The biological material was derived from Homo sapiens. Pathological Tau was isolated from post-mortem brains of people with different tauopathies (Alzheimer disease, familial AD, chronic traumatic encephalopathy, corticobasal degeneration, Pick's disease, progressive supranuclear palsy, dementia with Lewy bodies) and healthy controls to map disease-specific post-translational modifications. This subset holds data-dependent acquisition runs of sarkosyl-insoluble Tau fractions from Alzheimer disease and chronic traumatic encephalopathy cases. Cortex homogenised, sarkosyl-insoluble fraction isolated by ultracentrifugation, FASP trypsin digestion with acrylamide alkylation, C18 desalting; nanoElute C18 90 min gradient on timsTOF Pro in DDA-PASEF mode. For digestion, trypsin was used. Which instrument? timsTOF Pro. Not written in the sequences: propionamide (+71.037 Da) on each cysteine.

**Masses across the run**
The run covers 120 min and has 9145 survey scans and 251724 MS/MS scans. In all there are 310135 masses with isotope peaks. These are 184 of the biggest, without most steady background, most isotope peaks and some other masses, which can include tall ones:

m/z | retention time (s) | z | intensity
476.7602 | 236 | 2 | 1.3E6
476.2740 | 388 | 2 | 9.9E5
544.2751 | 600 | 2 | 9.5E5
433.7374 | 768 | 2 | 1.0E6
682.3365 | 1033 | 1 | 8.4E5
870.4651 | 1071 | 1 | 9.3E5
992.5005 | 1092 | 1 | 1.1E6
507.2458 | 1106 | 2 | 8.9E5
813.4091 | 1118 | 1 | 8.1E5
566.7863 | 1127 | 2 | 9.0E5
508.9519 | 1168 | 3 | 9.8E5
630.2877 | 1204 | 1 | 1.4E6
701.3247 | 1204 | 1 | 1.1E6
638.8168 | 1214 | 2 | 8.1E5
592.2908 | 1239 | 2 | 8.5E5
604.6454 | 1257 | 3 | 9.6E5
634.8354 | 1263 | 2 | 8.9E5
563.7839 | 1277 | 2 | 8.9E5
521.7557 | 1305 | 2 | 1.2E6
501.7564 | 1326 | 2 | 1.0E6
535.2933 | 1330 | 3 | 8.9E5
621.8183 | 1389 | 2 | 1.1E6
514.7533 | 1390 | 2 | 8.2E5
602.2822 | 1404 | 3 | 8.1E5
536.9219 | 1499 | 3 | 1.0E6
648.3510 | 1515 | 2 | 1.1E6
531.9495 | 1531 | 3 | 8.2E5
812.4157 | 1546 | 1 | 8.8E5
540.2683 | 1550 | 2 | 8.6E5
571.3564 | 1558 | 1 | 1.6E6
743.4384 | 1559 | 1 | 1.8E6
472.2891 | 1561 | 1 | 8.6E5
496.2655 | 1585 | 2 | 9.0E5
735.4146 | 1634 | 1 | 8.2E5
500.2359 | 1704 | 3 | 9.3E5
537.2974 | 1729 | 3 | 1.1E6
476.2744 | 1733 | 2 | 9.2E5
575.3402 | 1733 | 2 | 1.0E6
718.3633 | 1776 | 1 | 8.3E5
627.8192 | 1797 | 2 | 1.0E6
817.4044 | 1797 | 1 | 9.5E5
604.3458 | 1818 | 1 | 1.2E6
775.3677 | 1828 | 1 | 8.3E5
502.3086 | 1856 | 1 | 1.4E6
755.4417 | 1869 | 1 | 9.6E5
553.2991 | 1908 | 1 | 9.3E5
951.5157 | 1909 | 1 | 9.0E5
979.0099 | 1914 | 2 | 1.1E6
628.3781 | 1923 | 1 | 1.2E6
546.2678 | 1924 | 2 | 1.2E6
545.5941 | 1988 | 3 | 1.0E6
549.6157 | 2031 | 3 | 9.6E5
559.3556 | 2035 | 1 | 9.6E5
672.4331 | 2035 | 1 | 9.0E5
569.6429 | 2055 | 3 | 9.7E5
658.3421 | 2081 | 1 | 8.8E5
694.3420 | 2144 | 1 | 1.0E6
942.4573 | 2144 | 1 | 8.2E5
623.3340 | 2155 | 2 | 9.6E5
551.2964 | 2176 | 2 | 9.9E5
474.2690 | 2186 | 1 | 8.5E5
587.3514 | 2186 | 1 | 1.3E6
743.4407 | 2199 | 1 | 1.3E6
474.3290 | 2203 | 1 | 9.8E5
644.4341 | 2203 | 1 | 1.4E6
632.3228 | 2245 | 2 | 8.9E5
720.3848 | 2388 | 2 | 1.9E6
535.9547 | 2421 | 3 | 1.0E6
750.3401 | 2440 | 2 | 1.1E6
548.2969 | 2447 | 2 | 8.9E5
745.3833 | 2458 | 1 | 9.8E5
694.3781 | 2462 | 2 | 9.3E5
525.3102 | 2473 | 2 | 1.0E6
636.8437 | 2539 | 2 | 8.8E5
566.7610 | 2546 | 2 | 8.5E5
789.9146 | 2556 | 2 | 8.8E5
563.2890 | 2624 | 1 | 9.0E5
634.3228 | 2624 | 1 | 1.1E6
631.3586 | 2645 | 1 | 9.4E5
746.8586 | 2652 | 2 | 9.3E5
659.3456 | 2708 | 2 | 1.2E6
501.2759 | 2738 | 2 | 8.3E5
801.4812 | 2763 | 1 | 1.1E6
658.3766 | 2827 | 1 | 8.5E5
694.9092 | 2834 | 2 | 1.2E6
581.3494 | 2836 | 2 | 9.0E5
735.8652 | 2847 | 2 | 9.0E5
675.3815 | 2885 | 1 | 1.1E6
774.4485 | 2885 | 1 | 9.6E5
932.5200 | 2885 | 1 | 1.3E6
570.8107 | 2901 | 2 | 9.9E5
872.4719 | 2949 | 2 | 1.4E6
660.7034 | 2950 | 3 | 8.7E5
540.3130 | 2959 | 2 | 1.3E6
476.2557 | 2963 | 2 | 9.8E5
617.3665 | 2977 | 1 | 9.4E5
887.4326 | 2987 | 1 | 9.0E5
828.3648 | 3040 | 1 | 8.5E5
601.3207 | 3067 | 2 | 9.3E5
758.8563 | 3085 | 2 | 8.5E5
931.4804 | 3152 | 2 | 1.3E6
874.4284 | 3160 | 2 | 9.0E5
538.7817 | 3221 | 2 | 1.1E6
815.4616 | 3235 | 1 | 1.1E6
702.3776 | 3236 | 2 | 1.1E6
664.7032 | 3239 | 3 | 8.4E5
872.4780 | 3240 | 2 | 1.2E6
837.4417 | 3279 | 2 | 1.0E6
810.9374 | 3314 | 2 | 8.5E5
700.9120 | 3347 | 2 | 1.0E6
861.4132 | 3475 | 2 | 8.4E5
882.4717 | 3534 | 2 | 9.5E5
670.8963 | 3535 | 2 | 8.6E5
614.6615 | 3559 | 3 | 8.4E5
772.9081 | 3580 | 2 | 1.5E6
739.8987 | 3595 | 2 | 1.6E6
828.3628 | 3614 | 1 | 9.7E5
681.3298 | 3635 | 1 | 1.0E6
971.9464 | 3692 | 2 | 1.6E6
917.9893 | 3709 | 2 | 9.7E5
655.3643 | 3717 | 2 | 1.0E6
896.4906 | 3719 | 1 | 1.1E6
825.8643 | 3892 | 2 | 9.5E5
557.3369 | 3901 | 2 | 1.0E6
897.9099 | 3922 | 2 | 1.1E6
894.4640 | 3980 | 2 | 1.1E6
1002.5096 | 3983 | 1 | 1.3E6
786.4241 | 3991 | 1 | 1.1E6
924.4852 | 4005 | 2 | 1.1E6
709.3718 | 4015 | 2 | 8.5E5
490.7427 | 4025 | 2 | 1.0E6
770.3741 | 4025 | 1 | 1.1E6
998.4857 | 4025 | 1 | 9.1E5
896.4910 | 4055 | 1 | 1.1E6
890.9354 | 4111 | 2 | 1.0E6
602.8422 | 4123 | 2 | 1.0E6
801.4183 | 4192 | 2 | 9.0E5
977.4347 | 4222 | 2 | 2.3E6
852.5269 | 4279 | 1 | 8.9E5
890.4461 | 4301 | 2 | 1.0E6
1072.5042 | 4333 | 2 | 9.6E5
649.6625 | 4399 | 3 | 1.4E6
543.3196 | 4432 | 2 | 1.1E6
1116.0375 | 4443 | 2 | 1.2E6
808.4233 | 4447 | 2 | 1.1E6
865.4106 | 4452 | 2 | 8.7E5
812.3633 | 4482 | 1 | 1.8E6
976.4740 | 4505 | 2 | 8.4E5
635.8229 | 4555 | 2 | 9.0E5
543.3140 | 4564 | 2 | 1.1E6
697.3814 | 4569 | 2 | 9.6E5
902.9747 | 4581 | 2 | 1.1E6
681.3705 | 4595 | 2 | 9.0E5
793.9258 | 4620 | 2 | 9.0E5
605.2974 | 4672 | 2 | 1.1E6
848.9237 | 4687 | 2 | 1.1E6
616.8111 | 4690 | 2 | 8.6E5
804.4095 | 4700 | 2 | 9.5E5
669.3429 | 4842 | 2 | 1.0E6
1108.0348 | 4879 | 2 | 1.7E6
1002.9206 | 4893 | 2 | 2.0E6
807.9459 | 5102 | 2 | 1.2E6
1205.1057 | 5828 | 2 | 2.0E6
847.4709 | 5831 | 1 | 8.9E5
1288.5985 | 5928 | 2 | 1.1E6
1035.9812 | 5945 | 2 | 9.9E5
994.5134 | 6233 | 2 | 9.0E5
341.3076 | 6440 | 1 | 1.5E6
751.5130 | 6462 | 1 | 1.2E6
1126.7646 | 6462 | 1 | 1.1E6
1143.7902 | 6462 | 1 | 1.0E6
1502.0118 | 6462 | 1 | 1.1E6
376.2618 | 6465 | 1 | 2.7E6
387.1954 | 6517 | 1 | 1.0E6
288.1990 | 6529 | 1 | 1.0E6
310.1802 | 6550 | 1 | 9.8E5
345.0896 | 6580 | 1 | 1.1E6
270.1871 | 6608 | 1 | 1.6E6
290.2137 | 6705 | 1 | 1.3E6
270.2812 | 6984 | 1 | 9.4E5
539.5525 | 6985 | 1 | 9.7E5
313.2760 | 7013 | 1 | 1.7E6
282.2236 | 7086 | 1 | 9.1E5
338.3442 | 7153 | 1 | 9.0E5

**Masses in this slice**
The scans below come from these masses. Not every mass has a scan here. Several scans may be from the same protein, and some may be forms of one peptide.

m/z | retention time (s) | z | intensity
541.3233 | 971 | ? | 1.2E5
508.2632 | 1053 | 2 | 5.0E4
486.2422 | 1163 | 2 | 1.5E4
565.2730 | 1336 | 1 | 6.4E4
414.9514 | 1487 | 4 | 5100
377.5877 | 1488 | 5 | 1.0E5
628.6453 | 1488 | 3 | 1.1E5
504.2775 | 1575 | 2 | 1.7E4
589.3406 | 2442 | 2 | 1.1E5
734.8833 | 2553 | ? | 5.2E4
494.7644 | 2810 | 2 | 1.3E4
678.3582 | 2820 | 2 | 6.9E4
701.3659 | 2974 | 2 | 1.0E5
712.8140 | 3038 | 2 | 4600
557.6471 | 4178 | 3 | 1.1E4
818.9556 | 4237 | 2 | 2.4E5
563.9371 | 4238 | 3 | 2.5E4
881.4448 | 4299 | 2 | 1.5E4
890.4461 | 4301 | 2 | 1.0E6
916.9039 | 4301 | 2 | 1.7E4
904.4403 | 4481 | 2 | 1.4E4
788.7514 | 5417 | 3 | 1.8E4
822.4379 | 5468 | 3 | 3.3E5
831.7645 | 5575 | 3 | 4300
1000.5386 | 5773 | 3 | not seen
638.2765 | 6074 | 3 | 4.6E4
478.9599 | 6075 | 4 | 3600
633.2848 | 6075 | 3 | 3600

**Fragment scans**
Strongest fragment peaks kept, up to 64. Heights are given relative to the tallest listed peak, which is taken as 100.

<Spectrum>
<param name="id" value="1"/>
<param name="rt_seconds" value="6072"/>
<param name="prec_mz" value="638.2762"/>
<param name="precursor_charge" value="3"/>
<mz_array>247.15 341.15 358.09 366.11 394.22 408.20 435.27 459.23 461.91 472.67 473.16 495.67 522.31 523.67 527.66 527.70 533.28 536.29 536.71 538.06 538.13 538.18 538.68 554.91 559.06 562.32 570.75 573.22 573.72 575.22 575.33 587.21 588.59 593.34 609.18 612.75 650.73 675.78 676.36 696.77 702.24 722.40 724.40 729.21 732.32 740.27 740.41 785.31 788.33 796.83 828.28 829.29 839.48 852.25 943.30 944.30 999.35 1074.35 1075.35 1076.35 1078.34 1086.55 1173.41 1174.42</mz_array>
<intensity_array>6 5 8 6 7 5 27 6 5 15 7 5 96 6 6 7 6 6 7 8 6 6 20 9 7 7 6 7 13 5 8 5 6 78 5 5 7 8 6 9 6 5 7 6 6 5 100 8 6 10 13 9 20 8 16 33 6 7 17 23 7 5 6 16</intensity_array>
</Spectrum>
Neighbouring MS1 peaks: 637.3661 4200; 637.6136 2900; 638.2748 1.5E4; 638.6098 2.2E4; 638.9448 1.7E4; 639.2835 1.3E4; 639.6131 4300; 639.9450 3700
Suggested sequence: FGVEQDVDMVFASFIR with an iron(III) ion in place of three protons (+52.911 Da) (unlocalised)
Confidence in the match: 90%
Source protein: Pyruvate kinase PKM (PKM, P14618)
Fragment assignments: 435.27 -> y3 +FIR | 522.31 -> y4 +S | 593.34 -> y5 +A | 740.41 -> y6 +F | 839.48 -> y7 +V | 729.21 -> b6 | 828.28 -> b7 +V | 943.30 -> b8 +D | 1074.35 -> b9 +M | 1173.41 -> b10 +V | 575.33 -> y5-H2O | 722.40 -> y6-H2O

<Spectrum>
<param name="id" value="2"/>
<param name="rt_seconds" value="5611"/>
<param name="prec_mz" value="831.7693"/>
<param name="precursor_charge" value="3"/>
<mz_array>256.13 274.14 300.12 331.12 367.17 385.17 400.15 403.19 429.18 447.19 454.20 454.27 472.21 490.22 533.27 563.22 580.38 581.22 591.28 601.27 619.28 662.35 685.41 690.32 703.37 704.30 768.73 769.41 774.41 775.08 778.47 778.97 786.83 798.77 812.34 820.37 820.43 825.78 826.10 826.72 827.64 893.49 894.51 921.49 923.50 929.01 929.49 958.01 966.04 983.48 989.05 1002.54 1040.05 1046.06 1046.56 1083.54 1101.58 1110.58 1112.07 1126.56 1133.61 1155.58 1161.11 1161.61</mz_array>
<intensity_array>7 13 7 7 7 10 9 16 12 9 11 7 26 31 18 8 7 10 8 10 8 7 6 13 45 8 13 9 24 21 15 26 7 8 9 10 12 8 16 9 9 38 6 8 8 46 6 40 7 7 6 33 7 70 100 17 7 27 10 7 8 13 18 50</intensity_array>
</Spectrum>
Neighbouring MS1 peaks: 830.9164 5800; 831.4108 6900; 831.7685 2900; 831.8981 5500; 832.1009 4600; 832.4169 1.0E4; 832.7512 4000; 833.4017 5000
Suggested sequence: TATESFAS[Formyl]DPILYRPVAVALDTK
Confidence in the match: 40%
Other candidates: anything else (60%)
Source protein: Pyruvate kinase PKM (PKM, P14618), if the peptide is right
Fragment assignments: 778.47 -> y14++ | 893.49 -> y16++ +S[Formyl]D | 929.01 -> y17++ +A | 1002.54 -> y18++ +F | 1046.06 -> y19++ +S | 1110.58 -> y20++ +E | 1161.11 -> y21++ +T | 774.41 -> y21+++ | 274.14 -> b3 +TAT | 403.19 -> b4 +E | 490.22 -> b5 +S | 1101.58 -> y20-H2O++ | 256.13 -> b3-H2O | 385.17 -> b4-H2O | 472.21 -> b5-H2O | 619.28 -> b6-H2O | 690.32 -> b7-H2O | 825.78 -> precursor-H2O+++ | 826.10 -> precursor-NH3+++ | 778.97 -> y14++ iso1 | 1046.56 -> y19++ iso1

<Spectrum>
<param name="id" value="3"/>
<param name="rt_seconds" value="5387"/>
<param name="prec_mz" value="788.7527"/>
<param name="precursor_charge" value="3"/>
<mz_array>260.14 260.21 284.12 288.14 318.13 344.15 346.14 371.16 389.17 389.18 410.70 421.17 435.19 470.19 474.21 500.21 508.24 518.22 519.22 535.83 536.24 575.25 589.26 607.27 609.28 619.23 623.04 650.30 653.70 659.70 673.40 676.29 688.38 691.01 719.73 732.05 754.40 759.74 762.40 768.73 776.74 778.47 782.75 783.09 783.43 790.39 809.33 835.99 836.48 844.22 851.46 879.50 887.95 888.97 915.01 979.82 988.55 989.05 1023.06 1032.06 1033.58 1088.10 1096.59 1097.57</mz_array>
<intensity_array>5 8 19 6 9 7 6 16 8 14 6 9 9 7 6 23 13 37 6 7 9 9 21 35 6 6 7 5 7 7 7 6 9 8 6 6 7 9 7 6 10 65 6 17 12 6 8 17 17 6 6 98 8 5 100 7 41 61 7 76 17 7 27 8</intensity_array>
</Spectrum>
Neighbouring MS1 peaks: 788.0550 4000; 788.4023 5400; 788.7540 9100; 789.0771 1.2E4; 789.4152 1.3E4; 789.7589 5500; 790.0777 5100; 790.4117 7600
Suggested sequence: ATESFASDPILYRPVAVALDTK
Confidence in the match: 90%
Source protein: Pyruvate kinase PKM (PKM, P14618)
Fragment assignments: 673.40 -> y12++ | 778.47 -> y14++ +PI | 835.99 -> y15++ +D | 879.50 -> y16++ +S | 915.01 -> y17++ +A | 988.55 -> y18++ +F | 1032.06 -> y19++ +S | 1096.59 -> y20++ +E | 389.17 -> b4 | 536.24 -> b5 +F | 607.27 -> b6 +A | 809.33 -> b8 +SD | 1023.06 -> y19-H2O++ | 284.12 -> b3-H2O | 371.16 -> b4-H2O | 518.22 -> b5-H2O | 589.26 -> b6-H2O | 676.29 -> b7-H2O | 508.24 -> a5 | 782.75 -> precursor-H2O+++ | 783.09 -> precursor-NH3+++ | 318.13 -> TES internal | 421.17 -> FASD internal | 435.19 -> ESFA internal | 989.05 -> y18++ iso1

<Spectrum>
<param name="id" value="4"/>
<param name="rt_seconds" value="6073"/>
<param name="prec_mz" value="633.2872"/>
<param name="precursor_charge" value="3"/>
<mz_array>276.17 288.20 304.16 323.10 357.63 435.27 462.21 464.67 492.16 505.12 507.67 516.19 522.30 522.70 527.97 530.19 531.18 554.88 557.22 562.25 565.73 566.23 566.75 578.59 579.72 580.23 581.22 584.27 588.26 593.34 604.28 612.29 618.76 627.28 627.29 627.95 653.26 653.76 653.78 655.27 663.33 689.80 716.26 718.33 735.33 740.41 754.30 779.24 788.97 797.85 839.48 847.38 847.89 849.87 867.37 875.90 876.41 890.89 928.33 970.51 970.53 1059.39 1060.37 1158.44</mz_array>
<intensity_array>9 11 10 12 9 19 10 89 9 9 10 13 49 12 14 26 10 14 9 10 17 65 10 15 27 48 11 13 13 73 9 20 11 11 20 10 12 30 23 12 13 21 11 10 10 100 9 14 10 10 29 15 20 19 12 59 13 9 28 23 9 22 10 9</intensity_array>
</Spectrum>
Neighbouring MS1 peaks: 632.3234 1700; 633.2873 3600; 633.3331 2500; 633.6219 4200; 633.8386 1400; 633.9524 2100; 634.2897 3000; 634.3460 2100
Relative to scan 1, the neutral mass is about 14.97 Da lighter. The peaks in common include that scan's y3, y4, y5, y6 and y7. Moved by the same mass: scan 1's b8 to 928.33, b9 to 1059.39, b10 to 1158.44.
Suggested sequence: FGVEQDVDMVFASFIR and a calcium ion in place of two protons (+37.947 Da), position not fixed by the fragments
Confidence in the match: 90%
Source protein: Pyruvate kinase PKM (PKM, P14618)
Fragment assignments: 288.20 -> y2 +IR | 435.27 -> y3 +F | 522.30 -> y4 +S | 593.34 -> y5 +A | 740.41 -> y6 +F | 839.48 -> y7 +V | 970.51 -> y8 +M | 797.85 -> y13++ | 847.38 -> y14++ +V | 875.90 -> y15++ +G | 304.16 -> b3 +FGV | 928.33 -> b8 | 1059.39 -> b9 +M | 1158.44 -> b10 +V | 867.37 -> y15-NH3++ | 276.17 -> a3 | 627.29 -> precursor-H2O+++ | 847.89 -> y14++ iso1

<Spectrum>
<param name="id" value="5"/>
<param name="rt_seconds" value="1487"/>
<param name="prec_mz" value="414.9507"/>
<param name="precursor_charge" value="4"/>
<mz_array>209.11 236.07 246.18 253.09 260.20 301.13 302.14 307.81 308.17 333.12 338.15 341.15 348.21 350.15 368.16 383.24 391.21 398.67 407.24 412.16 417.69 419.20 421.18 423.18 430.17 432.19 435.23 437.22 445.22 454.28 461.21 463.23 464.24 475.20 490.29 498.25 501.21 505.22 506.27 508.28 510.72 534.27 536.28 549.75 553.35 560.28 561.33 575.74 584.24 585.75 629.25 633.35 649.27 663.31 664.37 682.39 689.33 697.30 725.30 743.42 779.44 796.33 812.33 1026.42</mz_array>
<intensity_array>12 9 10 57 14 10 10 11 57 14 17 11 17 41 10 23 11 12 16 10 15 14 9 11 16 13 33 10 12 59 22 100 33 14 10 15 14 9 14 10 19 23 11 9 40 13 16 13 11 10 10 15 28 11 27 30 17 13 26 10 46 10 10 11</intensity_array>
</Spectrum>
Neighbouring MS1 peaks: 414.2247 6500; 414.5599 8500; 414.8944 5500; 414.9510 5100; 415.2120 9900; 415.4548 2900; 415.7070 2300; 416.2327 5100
Suggested sequence: FSHGTHEYHAETIK
Confidence in the match: 30%
Other candidates: anything else (70%)
Source protein: Pyruvate kinase PKM (PKM, P14618), if the peptide is right
Fragment assignments: 260.20 -> y2 +IK | 490.29 -> y4 +ET | 561.33 -> y5 +A | 796.33 -> b7 | 398.67 -> b7++ | 584.24 -> b10++ +YHA

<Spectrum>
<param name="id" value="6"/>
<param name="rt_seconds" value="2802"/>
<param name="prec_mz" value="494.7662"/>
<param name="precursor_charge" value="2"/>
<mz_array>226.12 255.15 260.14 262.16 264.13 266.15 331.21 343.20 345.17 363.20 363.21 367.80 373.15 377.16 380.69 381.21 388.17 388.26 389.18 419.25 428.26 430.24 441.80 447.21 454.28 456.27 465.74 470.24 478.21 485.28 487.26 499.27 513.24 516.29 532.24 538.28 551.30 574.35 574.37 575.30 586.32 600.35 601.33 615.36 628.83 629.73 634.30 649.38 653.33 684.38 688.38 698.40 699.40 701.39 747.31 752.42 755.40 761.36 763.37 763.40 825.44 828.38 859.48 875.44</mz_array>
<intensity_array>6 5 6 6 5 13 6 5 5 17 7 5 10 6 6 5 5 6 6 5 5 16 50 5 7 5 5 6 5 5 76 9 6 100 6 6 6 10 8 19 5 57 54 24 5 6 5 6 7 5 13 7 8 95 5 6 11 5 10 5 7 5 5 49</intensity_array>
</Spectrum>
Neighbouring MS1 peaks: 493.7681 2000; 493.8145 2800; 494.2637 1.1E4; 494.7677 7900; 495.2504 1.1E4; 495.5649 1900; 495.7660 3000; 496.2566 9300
Suggested sequence: ICTIGPASR
Confidence in the match: 99%
Source protein: Pyruvate kinase PKM (PKM, P14618)
Fragment assignments: 262.16 -> y2 +SR | 430.24 -> y4 +PA | 487.26 -> y5 +G | 600.35 -> y6 +I | 701.39 -> y7 +T | 875.44 -> y8 +C | 389.18 -> b3 +ICT | 470.24 -> y5-NH3 | 260.14 -> a2 | 226.12 -> GPA internal

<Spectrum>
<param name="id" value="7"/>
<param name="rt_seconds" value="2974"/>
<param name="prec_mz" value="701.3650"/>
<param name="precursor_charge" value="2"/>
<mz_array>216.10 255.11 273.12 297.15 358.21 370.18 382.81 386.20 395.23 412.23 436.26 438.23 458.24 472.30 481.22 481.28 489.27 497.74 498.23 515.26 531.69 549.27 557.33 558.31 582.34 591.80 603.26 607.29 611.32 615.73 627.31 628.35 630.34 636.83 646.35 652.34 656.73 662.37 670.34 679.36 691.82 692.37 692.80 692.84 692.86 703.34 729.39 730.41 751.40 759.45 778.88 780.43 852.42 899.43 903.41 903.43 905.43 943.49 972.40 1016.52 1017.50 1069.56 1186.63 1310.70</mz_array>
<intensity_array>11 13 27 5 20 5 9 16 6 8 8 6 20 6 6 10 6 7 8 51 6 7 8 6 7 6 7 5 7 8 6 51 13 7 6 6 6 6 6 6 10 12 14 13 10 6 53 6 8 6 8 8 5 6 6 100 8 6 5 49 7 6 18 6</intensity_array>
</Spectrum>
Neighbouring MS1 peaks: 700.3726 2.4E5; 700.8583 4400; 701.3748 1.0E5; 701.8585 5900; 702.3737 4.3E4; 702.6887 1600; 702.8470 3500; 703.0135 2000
Suggested sequence: NTGIICTIGPAS[Formyl]R
Confidence in the match: 85%
Other candidates: anything else (15%)
Source protein: Pyruvate kinase PKM (PKM, P14618)
Fragment assignments: 458.24 -> y4 | 515.26 -> y5 +G | 628.35 -> y6 +I | 729.39 -> y7 +T | 903.43 -> y8 +C | 1016.52 -> y9 +I | 1186.63 -> y11 +GI | 216.10 -> b2 +NT | 273.12 -> b3 +G | 386.20 -> b4 +I | 498.23 -> y5-NH3 | 611.32 -> y6-NH3 | 255.11 -> b3-H2O | 481.28 -> b5-H2O | 358.21 -> a4 | 692.84 -> precursor-NH3++

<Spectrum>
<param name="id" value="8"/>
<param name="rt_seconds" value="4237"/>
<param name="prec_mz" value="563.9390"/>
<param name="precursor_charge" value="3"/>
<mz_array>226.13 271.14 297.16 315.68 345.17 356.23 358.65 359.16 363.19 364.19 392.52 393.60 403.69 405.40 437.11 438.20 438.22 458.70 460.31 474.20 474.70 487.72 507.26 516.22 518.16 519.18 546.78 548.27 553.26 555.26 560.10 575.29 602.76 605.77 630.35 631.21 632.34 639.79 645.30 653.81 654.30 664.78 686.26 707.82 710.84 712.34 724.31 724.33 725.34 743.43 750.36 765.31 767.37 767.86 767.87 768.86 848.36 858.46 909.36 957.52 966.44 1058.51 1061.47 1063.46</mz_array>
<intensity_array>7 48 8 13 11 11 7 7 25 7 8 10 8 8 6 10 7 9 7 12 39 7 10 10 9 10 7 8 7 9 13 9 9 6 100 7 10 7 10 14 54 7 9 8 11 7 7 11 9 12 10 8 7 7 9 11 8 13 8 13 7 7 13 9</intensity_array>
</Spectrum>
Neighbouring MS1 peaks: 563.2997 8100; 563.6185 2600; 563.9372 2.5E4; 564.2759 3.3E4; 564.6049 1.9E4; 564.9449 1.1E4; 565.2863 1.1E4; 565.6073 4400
Suggested sequence: unidentified

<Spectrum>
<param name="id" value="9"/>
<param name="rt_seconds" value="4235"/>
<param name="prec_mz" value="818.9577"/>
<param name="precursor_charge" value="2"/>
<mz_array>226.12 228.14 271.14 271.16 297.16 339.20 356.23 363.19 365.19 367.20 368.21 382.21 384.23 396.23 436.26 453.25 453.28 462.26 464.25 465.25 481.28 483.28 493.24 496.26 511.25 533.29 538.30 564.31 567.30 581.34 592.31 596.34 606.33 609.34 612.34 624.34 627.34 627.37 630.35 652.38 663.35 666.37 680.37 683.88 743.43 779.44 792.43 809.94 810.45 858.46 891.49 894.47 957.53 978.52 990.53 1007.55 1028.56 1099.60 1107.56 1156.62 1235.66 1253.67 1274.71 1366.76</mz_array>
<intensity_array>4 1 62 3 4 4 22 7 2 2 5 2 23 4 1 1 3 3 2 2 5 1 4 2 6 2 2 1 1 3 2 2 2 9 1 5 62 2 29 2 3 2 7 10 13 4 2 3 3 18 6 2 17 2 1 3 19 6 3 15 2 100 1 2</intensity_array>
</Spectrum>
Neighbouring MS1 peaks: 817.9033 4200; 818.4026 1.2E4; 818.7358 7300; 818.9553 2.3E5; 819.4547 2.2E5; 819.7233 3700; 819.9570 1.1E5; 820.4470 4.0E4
Suggested sequence: GVNLPGAAVDLPAVSEK
Confidence in the match: 99%
Source protein: Pyruvate kinase PKM (PKM, P14618)
Fragment assignments: 363.19 -> y3 +SEK | 462.26 -> y4 +V | 533.29 -> y5 +A | 630.35 -> y6 +P | 743.43 -> y7 +L | 858.46 -> y8 +D | 957.53 -> y9 +V | 1028.56 -> y10 +A | 1099.60 -> y11 +A | 1156.62 -> y12 +G | 1253.67 -> y13 +P | 627.34 -> y13++ | 1366.76 -> y14 +L | 683.88 -> y14++ | 271.14 -> b3 +GVN | 384.23 -> b4 +L | 481.28 -> b5 +P | 538.30 -> b6 +G | 609.34 -> b7 +A | 680.37 -> b8 +A | 779.44 -> b9 +V | 894.47 -> b10 +D | 1007.55 -> b11 +L | 1274.71 -> b14 +PAV | 612.34 -> y6-H2O | 1235.66 -> y13-H2O | 367.20 -> b4-NH3 | 464.25 -> b5-NH3 | 592.31 -> b7-NH3 | 663.35 -> b8-NH3 | 990.53 -> b11-NH3 | 356.23 -> a4 | 453.28 -> a5 | 581.34 -> a7 | 652.38 -> a8 | 809.94 -> precursor-H2O++ | 810.45 -> precursor-NH3++ | 226.12 -> PGA internal | 228.14 -> NL internal | 297.16 -> PGAA internal | 339.20 -> LPGA internal | 382.21 -> NLPG internal | 396.23 -> PGAAV internal | 511.25 -> PGAAVD internal

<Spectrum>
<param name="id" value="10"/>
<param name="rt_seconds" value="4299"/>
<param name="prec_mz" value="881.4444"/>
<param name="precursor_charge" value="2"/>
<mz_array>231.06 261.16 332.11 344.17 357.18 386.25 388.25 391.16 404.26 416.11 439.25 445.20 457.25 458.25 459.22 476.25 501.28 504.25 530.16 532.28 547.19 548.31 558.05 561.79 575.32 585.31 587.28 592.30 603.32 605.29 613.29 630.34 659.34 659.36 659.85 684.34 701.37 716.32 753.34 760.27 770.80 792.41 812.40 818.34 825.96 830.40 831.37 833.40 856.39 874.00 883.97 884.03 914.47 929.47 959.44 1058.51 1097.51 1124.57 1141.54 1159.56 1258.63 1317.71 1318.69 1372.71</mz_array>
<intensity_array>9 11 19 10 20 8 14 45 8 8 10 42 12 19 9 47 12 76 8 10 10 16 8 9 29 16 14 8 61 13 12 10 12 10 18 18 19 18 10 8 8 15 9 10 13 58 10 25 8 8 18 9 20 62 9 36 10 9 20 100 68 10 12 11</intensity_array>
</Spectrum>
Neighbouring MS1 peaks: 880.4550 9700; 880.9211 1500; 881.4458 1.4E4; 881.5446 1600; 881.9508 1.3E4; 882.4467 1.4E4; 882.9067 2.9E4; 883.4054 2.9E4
Suggested sequence: GADFLVTEVENGGSLGS[Dehydrated]K
Confidence in the match: 15%
Other candidates: GADFLVTEVENGGS[Dehydrated]LGSK (15%); anything else (70%)
Positional isomers that this scan does not fully resolve.
Source protein: Pyruvate kinase PKM (PKM, P14618), if the peptide is right
Fragment assignments, taking the likeliest candidate: 701.37 -> y8 | 830.40 -> y9 +E | 929.47 -> y10 +V | 1058.51 -> y11 +E | 1159.56 -> y12 +T | 1258.63 -> y13 +V | 391.16 -> b4 | 504.25 -> b5 +L | 603.32 -> b6 +V | 833.40 -> b8 +TE | 684.34 -> y8-NH3 | 1141.54 -> y12-H2O | 585.31 -> b6-H2O | 914.47 -> b9-H2O | 476.25 -> a5 | 575.32 -> a6 | 261.16 -> FL internal

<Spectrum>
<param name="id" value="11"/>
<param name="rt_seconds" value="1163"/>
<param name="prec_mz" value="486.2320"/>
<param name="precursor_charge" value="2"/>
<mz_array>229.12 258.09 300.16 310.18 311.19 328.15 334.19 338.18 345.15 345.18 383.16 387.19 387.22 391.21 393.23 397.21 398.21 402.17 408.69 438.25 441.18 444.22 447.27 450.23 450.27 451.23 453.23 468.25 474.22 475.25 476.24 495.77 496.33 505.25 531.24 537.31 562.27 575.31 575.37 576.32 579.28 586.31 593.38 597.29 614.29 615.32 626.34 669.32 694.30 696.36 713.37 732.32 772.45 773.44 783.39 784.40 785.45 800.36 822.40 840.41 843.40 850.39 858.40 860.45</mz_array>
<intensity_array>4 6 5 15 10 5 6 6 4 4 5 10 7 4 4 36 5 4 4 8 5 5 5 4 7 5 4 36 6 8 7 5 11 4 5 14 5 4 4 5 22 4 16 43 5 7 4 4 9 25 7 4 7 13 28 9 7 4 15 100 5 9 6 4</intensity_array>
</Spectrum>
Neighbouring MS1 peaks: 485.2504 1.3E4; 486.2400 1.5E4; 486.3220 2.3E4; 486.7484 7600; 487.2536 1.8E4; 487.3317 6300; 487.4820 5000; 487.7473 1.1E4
Suggested sequence: MGSVEASYK
Confidence in the match: 99%
Source protein: a variant or close relative of Pyruvate kinase PKM (PKM, P14618)
Fragment assignments: 310.18 -> y2 +YK | 397.21 -> y3 +S | 468.25 -> y4 +A | 597.29 -> y5 +E | 696.36 -> y6 +V | 783.39 -> y7 +S | 840.41 -> y8 +G | 579.28 -> y5-H2O | 822.40 -> y8-H2O | 258.09 -> b3-H2O | 229.12 -> VE internal | 300.16 -> VEA internal | 387.19 -> SVEA internal

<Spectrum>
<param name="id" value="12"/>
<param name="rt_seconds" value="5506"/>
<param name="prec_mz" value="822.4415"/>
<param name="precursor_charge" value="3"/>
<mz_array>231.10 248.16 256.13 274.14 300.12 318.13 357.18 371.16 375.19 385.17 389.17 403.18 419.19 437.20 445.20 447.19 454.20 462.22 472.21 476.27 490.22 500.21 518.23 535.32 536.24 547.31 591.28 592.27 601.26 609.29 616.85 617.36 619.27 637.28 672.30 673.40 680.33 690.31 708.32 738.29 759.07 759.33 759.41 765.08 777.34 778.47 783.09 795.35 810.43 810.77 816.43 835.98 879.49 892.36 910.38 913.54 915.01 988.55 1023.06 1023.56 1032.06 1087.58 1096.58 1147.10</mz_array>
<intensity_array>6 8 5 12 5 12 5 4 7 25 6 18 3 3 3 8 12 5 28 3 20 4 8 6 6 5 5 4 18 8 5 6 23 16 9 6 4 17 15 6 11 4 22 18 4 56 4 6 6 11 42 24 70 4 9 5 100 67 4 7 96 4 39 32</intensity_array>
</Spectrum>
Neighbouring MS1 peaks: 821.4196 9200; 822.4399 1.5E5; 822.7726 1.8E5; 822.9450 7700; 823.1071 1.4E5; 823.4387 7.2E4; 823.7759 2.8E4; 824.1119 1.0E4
Against scan 3, this peptide measures about 101.07 Da heavier. The peaks in common include scan 3's y12++, y14++, y15++, y16++, y17++, y18++, y19++ and y20++. Shifted by that mass: that scan's b6 to 708.32 (b7 here), b8 to 910.38 (b9 here).
Suggested sequence: TATESFASDPILYRPVAVALDTK
Confidence in the match: 99%
Source protein: Pyruvate kinase PKM (PKM, P14618)
Fragment assignments: 248.16 -> y2 +TK | 476.27 -> y4 +LD | 547.31 -> y5 +A | 913.54 -> y9 | 535.32 -> y10++ +R | 616.85 -> y11++ +Y | 673.40 -> y12++ +L | 778.47 -> y14++ +PI | 835.98 -> y15++ +D | 879.49 -> y16++ +S | 915.01 -> y17++ +A | 988.55 -> y18++ +F | 1032.06 -> y19++ +S | 1096.58 -> y20++ +E | 1147.10 -> y21++ +T | 765.08 -> y21+++ | 274.14 -> b3 +TAT | 403.18 -> b4 +E | 490.22 -> b5 +S | 637.28 -> b6 +F | 708.32 -> b7 +A | 795.35 -> b8 +S | 910.38 -> b9 +D | 1023.06 -> y19-H2O++ | 1023.56 -> y19-NH3++ | 1087.58 -> y20-H2O++ | 256.13 -> b3-H2O | 385.17 -> b4-H2O | 472.21 -> b5-H2O | 619.27 -> b6-H2O | 690.31 -> b7-H2O | 777.34 -> b8-H2O | 892.36 -> b9-H2O | 375.19 -> a4 | 462.22 -> a5 | 609.29 -> a6 | 680.33 -> a7 | 816.43 -> precursor-H2O+++ | 231.10 -> TE internal | 300.12 -> SDP internal | 371.16 -> ASDP internal | 617.36 -> y11++ iso1

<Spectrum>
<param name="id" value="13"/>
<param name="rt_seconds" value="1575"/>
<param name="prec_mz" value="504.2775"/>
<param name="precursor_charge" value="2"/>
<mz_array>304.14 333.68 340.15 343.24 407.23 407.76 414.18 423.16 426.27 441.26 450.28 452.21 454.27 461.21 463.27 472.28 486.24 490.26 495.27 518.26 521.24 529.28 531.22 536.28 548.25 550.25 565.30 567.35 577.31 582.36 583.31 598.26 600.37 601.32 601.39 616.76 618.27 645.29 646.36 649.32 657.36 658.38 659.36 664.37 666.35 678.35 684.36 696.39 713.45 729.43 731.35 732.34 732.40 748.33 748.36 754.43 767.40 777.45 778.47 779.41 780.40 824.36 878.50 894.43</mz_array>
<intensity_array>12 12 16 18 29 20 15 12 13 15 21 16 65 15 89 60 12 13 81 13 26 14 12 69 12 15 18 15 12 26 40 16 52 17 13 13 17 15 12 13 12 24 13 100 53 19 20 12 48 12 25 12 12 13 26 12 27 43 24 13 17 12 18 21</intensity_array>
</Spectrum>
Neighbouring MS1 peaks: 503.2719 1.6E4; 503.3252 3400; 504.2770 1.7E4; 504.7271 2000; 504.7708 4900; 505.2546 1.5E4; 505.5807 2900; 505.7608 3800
Suggested sequence: ETLKEM[Oxidation]IK
Confidence in the match: 99%
Source protein: Pyruvate kinase PKM (PKM, P14618)
Fragment assignments: 407.23 -> y3 +M[Oxidation]IK | 536.28 -> y4 +E | 664.37 -> y5 +K | 777.45 -> y6 +L | 878.50 -> y7 +T | 472.28 -> b4 | 601.32 -> b5 +E | 748.36 -> b6 +M[Oxidation] | 518.26 -> y4-H2O | 600.37 -> y5-CH4SO | 646.36 -> y5-H2O | 713.45 -> y6-CH4SO | 454.27 -> b4-H2O | 583.31 -> b5-H2O | 684.36 -> b6-CH4SO | 495.27 -> precursor-H2O++

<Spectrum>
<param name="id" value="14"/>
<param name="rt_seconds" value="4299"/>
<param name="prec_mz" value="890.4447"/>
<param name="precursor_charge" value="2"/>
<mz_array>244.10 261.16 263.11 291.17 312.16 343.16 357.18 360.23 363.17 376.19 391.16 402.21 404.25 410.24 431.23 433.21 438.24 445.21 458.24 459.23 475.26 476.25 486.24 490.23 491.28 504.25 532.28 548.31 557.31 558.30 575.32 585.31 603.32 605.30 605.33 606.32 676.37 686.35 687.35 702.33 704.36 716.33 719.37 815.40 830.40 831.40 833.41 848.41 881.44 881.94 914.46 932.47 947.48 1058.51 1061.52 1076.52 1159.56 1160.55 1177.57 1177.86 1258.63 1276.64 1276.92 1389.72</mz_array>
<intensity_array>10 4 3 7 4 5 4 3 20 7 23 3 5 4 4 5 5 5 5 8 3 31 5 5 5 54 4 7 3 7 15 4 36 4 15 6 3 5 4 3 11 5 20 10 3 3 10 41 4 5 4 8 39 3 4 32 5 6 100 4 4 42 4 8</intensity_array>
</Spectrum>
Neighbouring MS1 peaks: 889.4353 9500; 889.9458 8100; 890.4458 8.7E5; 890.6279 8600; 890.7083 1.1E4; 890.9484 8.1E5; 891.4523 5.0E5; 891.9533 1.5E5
Suggested sequence: GADFLVTEVENGGSLGSK
Confidence in the match: 99%
Source protein: Pyruvate kinase PKM (PKM, P14618)
Fragment assignments: 291.17 -> y3 +GSK | 404.25 -> y4 +L | 491.28 -> y5 +S | 548.31 -> y6 +G | 605.33 -> y7 +G | 719.37 -> y8 +N | 848.41 -> y9 +E | 947.48 -> y10 +V | 1076.52 -> y11 +E | 1177.57 -> y12 +T | 1276.64 -> y13 +V | 1389.72 -> y14 +L | 244.10 -> b3 +GAD | 391.16 -> b4 +F | 504.25 -> b5 +L | 603.32 -> b6 +V | 704.36 -> b7 +T | 833.41 -> b8 +E | 932.47 -> b9 +V | 1061.52 -> b10 +E | 830.40 -> y9-H2O | 831.40 -> y9-NH3 | 1058.51 -> y11-H2O | 1159.56 -> y12-H2O | 1160.55 -> y12-NH3 | 1258.63 -> y13-H2O | 486.24 -> b5-H2O | 585.31 -> b6-H2O | 686.35 -> b7-H2O | 815.40 -> b8-H2O | 914.46 -> b9-H2O | 363.17 -> a4 | 476.25 -> a5 | 575.32 -> a6 | 676.37 -> a7 | 881.44 -> precursor-H2O++ | 881.94 -> precursor-NH3++ | 261.16 -> FL internal | 263.11 -> DF internal | 343.16 -> VEN internal | 360.23 -> FLV internal | 376.19 -> DFL internal | 475.26 -> DFLV internal

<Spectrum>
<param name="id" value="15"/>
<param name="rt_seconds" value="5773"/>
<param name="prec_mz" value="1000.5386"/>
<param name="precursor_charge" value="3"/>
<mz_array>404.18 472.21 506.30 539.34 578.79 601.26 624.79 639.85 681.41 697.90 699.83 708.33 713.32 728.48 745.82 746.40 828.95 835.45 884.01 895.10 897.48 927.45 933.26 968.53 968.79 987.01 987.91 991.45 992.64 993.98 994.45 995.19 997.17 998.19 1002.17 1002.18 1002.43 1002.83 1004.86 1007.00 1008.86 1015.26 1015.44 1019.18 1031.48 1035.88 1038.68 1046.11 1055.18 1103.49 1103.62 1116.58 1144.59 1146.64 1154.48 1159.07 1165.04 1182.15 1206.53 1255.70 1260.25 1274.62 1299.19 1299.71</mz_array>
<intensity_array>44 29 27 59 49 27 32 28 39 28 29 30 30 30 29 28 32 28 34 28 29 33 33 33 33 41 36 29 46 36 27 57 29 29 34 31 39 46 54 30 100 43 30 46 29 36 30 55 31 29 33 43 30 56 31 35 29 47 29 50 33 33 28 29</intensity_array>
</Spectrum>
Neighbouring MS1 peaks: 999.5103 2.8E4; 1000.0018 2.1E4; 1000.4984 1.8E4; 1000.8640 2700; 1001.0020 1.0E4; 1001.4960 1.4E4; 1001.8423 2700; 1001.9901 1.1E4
Suggested sequence: TATESFASDPILYRPVAVALDTKGPE[Dehydrated]IR
Confidence in the match: 25%
Other candidates: TATESFASDPILYRPVAVALDT[Dehydrated]KGPEIR (5%); anything else (70%)
Positional isomers that this scan does not fully resolve.
Source protein: Pyruvate kinase PKM (PKM, P14618), if the peptide is right
Fragment assignments, taking the likeliest candidate: 681.41 -> y6 | 897.48 -> y8 +DT | 884.01 -> y16++ | 1146.64 -> y21++ | 1182.15 -> y22++ +A | 1255.70 -> y23++ +F | 1299.19 -> y24++ +S | 708.33 -> b7 | 472.21 -> b5-H2O | 987.01 -> b19-NH3++

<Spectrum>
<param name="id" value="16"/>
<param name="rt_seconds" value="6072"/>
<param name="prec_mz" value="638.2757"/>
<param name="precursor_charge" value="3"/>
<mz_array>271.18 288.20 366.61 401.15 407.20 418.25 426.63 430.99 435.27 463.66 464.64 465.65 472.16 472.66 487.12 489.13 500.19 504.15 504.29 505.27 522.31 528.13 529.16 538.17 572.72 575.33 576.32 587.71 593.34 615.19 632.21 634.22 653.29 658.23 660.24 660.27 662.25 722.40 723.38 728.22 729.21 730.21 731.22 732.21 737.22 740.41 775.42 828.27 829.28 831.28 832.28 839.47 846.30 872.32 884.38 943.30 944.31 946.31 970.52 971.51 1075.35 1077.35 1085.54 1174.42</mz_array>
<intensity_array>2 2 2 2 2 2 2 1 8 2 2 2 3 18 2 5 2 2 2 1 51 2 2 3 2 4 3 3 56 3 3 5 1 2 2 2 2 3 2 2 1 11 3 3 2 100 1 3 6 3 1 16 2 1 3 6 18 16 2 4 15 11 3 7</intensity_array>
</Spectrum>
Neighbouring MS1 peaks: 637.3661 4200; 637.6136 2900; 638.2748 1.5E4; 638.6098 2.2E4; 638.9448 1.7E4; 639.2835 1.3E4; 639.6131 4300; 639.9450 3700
Same precursor as scan 1 and at about the same time. A modification may sit on another residue here, which would move the fragments between the two sites. Shared peaks include that scan's b6, b7, b8, y3, y4, y5, y6 and y7.
Suggested sequence: FGVEQDVDMVFASFIR plus an iron(III) ion in place of three protons (+52.911 Da), site not determined
Confidence in the match: 90%
Source protein: Pyruvate kinase PKM (PKM, P14618)
Fragment assignments: 288.20 -> y2 +IR | 435.27 -> y3 +F | 522.31 -> y4 +S | 593.34 -> y5 +A | 740.41 -> y6 +F | 839.47 -> y7 +V | 970.52 -> y8 +M | 1085.54 -> y9 +D | 729.21 -> b6 | 828.27 -> b7 +V | 943.30 -> b8 +D | 271.18 -> y2-NH3 | 418.25 -> y3-NH3 | 504.29 -> y4-H2O | 505.27 -> y4-NH3 | 575.33 -> y5-H2O | 576.32 -> y5-NH3 | 722.40 -> y6-H2O | 723.38 -> y6-NH3

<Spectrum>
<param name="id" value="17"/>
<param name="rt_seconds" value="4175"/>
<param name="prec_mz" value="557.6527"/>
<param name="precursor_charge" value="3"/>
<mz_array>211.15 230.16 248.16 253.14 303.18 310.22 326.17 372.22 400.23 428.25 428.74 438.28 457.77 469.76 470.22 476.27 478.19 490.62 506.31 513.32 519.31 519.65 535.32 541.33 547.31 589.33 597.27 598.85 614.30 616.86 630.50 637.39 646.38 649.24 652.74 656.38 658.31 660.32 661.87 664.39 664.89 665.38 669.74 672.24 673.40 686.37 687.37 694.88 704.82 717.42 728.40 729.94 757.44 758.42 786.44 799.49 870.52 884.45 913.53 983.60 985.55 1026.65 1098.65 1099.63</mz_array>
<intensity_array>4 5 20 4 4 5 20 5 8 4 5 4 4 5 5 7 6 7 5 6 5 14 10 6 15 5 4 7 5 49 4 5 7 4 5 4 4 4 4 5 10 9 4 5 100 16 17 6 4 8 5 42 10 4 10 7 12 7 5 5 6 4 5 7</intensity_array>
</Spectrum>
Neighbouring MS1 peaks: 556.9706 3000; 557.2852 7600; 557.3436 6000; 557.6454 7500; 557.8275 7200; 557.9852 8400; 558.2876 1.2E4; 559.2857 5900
Compared with scan 12, the neutral mass is about 794.37 Da lighter. Shared peaks include scan 12's y2, y4, y5, y10++, y11++ and y12++.
Suggested sequence: DPILYRPVAVALDTK
Confidence in the match: 99%
Source protein: Pyruvate kinase PKM (PKM, P14618)
Fragment assignments: 248.16 -> y2 +TK | 476.27 -> y4 +LD | 547.31 -> y5 +A | 646.38 -> y6 +V | 717.42 -> y7 +A | 535.32 -> y10++ +RPV | 616.86 -> y11++ +Y | 673.40 -> y12++ +L | 729.94 -> y13++ +I | 326.17 -> b3 +DPI | 758.42 -> b6 +LYR | 400.23 -> y8-NH3++ | 664.39 -> y12-H2O++ | 664.89 -> y12-NH3++ | 211.15 -> PI internal | 438.28 -> PVAVA internal

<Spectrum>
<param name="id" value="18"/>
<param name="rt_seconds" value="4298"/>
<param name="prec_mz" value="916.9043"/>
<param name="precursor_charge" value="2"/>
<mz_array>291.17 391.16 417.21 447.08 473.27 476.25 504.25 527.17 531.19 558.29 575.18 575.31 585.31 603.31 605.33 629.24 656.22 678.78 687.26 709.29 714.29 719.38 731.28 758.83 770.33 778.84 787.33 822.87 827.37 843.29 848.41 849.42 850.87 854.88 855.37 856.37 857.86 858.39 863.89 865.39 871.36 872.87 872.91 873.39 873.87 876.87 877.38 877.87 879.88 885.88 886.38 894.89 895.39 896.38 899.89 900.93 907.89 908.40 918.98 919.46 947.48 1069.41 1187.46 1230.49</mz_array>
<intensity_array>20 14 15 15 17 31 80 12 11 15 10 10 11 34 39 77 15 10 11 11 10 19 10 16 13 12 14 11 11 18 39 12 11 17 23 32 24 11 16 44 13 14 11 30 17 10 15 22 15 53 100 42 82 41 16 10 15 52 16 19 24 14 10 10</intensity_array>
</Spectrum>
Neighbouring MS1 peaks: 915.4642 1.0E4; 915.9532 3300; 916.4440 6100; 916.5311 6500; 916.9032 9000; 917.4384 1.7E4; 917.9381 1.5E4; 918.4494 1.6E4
Suggested sequence: GADFLVTEVENGGSLGSK and an iron(III) ion in place of three protons (+52.911 Da), position not fixed by the fragments
Confidence in the match: 40%
Other candidates: anything else (60%)
Source protein: Pyruvate kinase PKM (PKM, P14618), if the peptide is right
Fragment assignments: 291.17 -> y3 +GSK | 605.33 -> y7 | 719.38 -> y8 +N | 848.41 -> y9 +E | 947.48 -> y10 +V | 1230.49 -> y12 +TE[Cation:Fe] | 391.16 -> b4 | 504.25 -> b5 +L | 603.31 -> b6 +V | 473.27 -> y5-H2O | 879.88 -> y17-NH3++ | 585.31 -> b6-H2O | 476.25 -> a5 | 907.89 -> precursor-H2O++ | 908.40 -> precursor-NH3++

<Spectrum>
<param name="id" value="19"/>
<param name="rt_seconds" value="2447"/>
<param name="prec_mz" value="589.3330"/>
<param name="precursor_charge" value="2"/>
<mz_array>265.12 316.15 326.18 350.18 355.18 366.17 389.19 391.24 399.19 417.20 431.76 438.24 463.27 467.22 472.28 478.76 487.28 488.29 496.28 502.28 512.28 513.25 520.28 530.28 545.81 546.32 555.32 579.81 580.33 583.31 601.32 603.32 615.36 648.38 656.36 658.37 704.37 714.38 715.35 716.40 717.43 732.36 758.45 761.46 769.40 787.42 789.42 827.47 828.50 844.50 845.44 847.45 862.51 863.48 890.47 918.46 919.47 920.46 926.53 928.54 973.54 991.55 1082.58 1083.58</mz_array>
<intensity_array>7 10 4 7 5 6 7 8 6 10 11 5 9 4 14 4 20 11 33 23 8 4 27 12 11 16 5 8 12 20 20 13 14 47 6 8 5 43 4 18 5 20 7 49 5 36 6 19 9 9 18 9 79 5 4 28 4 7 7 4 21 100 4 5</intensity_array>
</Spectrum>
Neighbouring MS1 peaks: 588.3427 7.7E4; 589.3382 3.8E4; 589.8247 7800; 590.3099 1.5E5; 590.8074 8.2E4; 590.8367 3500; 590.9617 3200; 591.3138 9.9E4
Suggested sequence: SVETLKEMIK
Confidence in the match: 99%
Source protein: Pyruvate kinase PKM (PKM, P14618)
Fragment assignments: 391.24 -> y3 +MIK | 520.28 -> y4 +E | 648.38 -> y5 +K | 761.46 -> y6 +L | 862.51 -> y7 +T | 431.76 -> y7++ | 991.55 -> y8 +E | 496.28 -> y8++ | 545.81 -> y9++ +V | 316.15 -> b3 +SVE | 417.20 -> b4 +T | 530.28 -> b5 +L | 658.37 -> b6 +K | 787.42 -> b7 +E | 918.46 -> b8 +M | 502.28 -> y4-H2O | 844.50 -> y7-H2O | 973.54 -> y8-H2O | 487.28 -> y8-H2O++ | 399.19 -> b4-H2O | 512.28 -> b5-H2O | 769.40 -> b7-H2O | 890.47 -> a8 | 580.33 -> precursor-H2O++ | 389.19 -> KEM internal | 472.28 -> ETLK internal

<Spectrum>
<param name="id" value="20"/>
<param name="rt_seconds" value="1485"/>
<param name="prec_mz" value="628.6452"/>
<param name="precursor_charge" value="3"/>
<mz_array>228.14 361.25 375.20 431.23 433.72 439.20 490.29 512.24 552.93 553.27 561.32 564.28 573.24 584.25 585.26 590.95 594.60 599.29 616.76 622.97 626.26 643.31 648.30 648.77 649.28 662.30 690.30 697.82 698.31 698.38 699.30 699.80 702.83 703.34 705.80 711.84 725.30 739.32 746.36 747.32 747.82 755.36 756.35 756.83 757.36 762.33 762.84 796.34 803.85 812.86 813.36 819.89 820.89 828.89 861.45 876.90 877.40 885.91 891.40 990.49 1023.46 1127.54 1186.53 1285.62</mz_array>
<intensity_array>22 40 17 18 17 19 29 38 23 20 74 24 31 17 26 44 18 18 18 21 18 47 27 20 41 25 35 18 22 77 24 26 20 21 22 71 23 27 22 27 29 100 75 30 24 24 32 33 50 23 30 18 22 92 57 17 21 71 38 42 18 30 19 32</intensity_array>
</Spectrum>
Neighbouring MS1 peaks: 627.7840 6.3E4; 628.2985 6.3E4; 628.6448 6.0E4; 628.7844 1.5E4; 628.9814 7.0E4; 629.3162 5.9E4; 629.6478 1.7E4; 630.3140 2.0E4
Suggested sequence: LNFSHGTHEYHAETIK
Confidence in the match: 99%
Source protein: Pyruvate kinase PKM (PKM, P14618)
Fragment assignments: 361.25 -> y3 +TIK | 490.29 -> y4 +E | 561.32 -> y5 +A | 698.38 -> y6 +H | 861.45 -> y7 +Y | 431.23 -> y7++ | 990.49 -> y8 +E | 1127.54 -> y9 +H | 564.28 -> y9++ | 1285.62 -> y11 +GT | 643.31 -> y11++ | 711.84 -> y12++ +H | 755.36 -> y13++ +S | 828.89 -> y14++ +F | 552.93 -> y14+++ | 885.91 -> y15++ +N | 590.95 -> y15+++ | 228.14 -> b2 +LN | 375.20 -> b3 +F | 599.29 -> b5 +SH | 757.36 -> b7 +GT | 1023.46 -> b9 +HE | 512.24 -> b9++ | 1186.53 -> b10 +Y | 662.30 -> b11++ +H | 697.82 -> b12++ +A | 762.33 -> b13++ +E | 812.86 -> b14++ +T | 702.83 -> y12-H2O++ | 746.36 -> y13-H2O++ | 819.89 -> y14-H2O++ | 876.90 -> y15-H2O++ | 439.20 -> b8-NH3++ | 803.85 -> b14-H2O++ | 622.97 -> precursor-NH3+++ | 698.31 -> b12++ iso1 | 703.34 -> y12-H2O++ iso1 | 762.84 -> b13++ iso1 | 813.36 -> b14++ iso1 | 877.40 -> y15-H2O++ iso1

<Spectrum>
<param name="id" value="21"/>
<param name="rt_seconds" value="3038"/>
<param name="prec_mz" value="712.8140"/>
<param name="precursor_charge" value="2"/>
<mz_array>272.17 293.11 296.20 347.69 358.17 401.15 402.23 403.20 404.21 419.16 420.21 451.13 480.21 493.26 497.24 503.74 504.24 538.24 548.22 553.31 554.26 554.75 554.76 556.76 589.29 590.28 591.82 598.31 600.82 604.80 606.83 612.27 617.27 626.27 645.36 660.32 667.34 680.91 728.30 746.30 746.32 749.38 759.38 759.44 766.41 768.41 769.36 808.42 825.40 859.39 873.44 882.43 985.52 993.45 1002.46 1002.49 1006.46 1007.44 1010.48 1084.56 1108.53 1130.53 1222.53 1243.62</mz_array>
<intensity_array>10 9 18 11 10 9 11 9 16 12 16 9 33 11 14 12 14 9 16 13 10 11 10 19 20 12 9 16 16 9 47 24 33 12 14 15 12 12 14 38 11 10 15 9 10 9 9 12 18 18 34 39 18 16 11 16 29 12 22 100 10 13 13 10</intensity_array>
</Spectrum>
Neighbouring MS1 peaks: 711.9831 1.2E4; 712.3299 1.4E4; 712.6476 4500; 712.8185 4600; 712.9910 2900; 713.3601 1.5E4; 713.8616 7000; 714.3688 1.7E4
Suggested sequence: MADTFLEHMCR
Confidence in the match: 99%
Source protein: Pyruvate kinase PKM (PKM, P14618)
Fragment assignments: 480.21 -> y3 +MCR | 617.27 -> y4 +H | 746.30 -> y5 +E | 859.39 -> y6 +L | 1006.46 -> y7 +F | 503.74 -> y7++ | 554.26 -> y8++ +T | 1222.53 -> y9 +D | 419.16 -> b4 | 728.30 -> y5-H2O | 401.15 -> b4-H2O | 548.22 -> b5-H2O | 504.24 -> y7++ iso1 | 554.76 -> y8++ iso1

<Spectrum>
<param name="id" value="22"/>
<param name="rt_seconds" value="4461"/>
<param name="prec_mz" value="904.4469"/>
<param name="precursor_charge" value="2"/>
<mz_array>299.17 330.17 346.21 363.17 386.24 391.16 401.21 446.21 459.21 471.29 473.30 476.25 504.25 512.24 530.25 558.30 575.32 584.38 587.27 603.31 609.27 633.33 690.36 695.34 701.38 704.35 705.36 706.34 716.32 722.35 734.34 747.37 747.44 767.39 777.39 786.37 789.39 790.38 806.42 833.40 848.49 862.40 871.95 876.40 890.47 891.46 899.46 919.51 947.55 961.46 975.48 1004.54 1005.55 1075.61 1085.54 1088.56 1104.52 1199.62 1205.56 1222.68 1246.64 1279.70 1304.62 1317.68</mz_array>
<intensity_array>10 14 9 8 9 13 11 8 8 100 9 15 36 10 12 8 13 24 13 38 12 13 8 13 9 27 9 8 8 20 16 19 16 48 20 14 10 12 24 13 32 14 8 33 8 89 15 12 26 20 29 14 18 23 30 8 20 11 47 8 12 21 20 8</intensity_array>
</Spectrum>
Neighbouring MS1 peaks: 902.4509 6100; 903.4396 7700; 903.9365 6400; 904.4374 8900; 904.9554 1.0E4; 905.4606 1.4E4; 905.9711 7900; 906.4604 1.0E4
Suggested sequence: GADFLVTEVENGGS[Formyl]LGSK
Confidence in the match: 25%
Other candidates: GADFLVTEVENGGSLGS[Formyl]K (10%); anything else (65%)
Positional isomers that this scan does not fully resolve.
Source protein: Pyruvate kinase PKM (PKM, P14618), if the peptide is right
Fragment assignments, taking the likeliest candidate: 633.33 -> y7 | 747.37 -> y8 +N | 876.40 -> y9 +E | 975.48 -> y10 +V | 1104.52 -> y11 +E | 1205.56 -> y12 +T | 1304.62 -> y13 +V | 391.16 -> b4 | 504.25 -> b5 +L | 603.31 -> b6 +V | 704.35 -> b7 +T | 833.40 -> b8 +E | 386.24 -> y4-H2O | 558.30 -> y6-H2O | 363.17 -> a4 | 476.25 -> a5 | 575.32 -> a6 | 330.17 -> VTE internal

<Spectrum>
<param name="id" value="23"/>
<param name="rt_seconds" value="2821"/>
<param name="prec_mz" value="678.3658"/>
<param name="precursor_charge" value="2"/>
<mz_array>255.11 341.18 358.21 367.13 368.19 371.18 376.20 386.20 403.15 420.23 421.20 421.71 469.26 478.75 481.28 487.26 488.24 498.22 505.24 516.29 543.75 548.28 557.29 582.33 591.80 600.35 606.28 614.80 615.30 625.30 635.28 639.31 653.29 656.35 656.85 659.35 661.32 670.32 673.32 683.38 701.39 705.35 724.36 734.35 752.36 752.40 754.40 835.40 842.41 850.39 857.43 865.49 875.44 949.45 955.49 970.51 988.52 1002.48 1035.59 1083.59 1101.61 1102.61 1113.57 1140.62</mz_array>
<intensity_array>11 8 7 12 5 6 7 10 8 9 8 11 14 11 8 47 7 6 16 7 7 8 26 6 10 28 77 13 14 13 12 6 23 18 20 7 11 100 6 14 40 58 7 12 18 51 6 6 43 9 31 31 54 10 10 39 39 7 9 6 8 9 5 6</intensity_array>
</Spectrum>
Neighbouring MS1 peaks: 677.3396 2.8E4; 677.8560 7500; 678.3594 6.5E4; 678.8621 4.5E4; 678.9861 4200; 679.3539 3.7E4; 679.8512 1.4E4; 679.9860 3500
Relative to scan 6, this peptide measures about 367.20 Da heavier. Recurring here: that scan's y5, y6, y7 and y8.
Suggested sequence: NT[Dehydrated]GIICTIGPASR
Confidence in the match: 55%
Other candidates: anything else (45%)
Source protein: Pyruvate kinase PKM (PKM, P14618), if the peptide is right
Fragment assignments: 487.26 -> y5 | 600.35 -> y6 +I | 701.39 -> y7 +T | 875.44 -> y8 +C | 988.52 -> y9 +I | 1101.61 -> y10 +I | 255.11 -> b3 +NT[Dehydrated]G | 368.19 -> b4 +I | 481.28 -> b5 +I | 469.26 -> y5-H2O | 582.33 -> y6-H2O | 683.38 -> y7-H2O | 857.43 -> y8-H2O | 970.51 -> y9-H2O | 1083.59 -> y10-H2O | 1140.62 -> y11-H2O | 1102.61 -> y10 iso1

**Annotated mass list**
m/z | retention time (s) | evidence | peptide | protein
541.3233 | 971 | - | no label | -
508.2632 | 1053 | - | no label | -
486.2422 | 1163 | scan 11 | MGSVEASYK | a variant or close relative of PKM
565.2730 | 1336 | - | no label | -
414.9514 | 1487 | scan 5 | FSHGTHEYHAETIK (only a guess) | PKM, if the peptide is right
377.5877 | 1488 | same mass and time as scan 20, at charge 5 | LNFSHGTHEYHAETIK | PKM
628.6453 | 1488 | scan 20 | LNFSHGTHEYHAETIK | PKM
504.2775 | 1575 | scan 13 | ETLKEM[Oxidation]IK | PKM
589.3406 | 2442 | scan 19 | SVETLKEMIK | PKM
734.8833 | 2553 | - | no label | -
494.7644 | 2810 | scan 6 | ICTIGPASR | PKM
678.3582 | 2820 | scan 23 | NT[Dehydrated]GIICTIGPASR (uncertain) | PKM, if the peptide is right
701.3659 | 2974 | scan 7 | NTGIICTIGPAS[Formyl]R | PKM
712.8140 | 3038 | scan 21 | MADTFLEHMCR | PKM
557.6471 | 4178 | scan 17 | DPILYRPVAVALDTK | PKM
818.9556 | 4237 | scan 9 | GVNLPGAAVDLPAVSEK | PKM
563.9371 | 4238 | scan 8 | no label | -
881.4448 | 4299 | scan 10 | GADFLVTEVENGGSLGS[Dehydrated]K (only a guess) | PKM, if the peptide is right
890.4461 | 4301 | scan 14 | GADFLVTEVENGGSLGSK | PKM
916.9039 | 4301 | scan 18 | GADFLVTEVENGGSLGSK with an iron(III) ion in place of three protons (+52.911 Da) (unlocalised) (only a guess) | PKM, if the peptide is right
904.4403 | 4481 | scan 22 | GADFLVTEVENGGS[Formyl]LGSK (only a guess) | PKM, if the peptide is right
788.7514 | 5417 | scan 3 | ATESFASDPILYRPVAVALDTK | PKM
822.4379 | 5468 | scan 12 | TATESFASDPILYRPVAVALDTK | PKM
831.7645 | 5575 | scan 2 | TATESFAS[Formyl]DPILYRPVAVALDTK (only a guess) | PKM, if the peptide is right
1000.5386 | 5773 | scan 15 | TATESFASDPILYRPVAVALDTKGPE[Dehydrated]IR (only a guess) | PKM, if the peptide is right
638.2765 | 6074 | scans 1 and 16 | FGVEQDVDMVFASFIR, carrying an iron(III) ion in place of three protons (+52.911 Da) at an undetermined site | PKM
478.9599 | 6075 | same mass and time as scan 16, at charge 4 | FGVEQDVDMVFASFIR + an iron(III) ion in place of three protons (+52.911 Da) (site open) | PKM
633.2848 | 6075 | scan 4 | FGVEQDVDMVFASFIR, carrying a calcium ion in place of two protons (+37.947 Da) at an undetermined site | PKM

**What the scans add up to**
- Scans 1, 3, 4, 6, 7, 9, 11, 12, 13, 14, 16, 17, 19, 20 and 21: 13 peptides of Pyruvate kinase PKM (PKM, P14618) or of its close relatives. Scans 2, 5, 10, 15, 18, 22 and 23 may belong here too.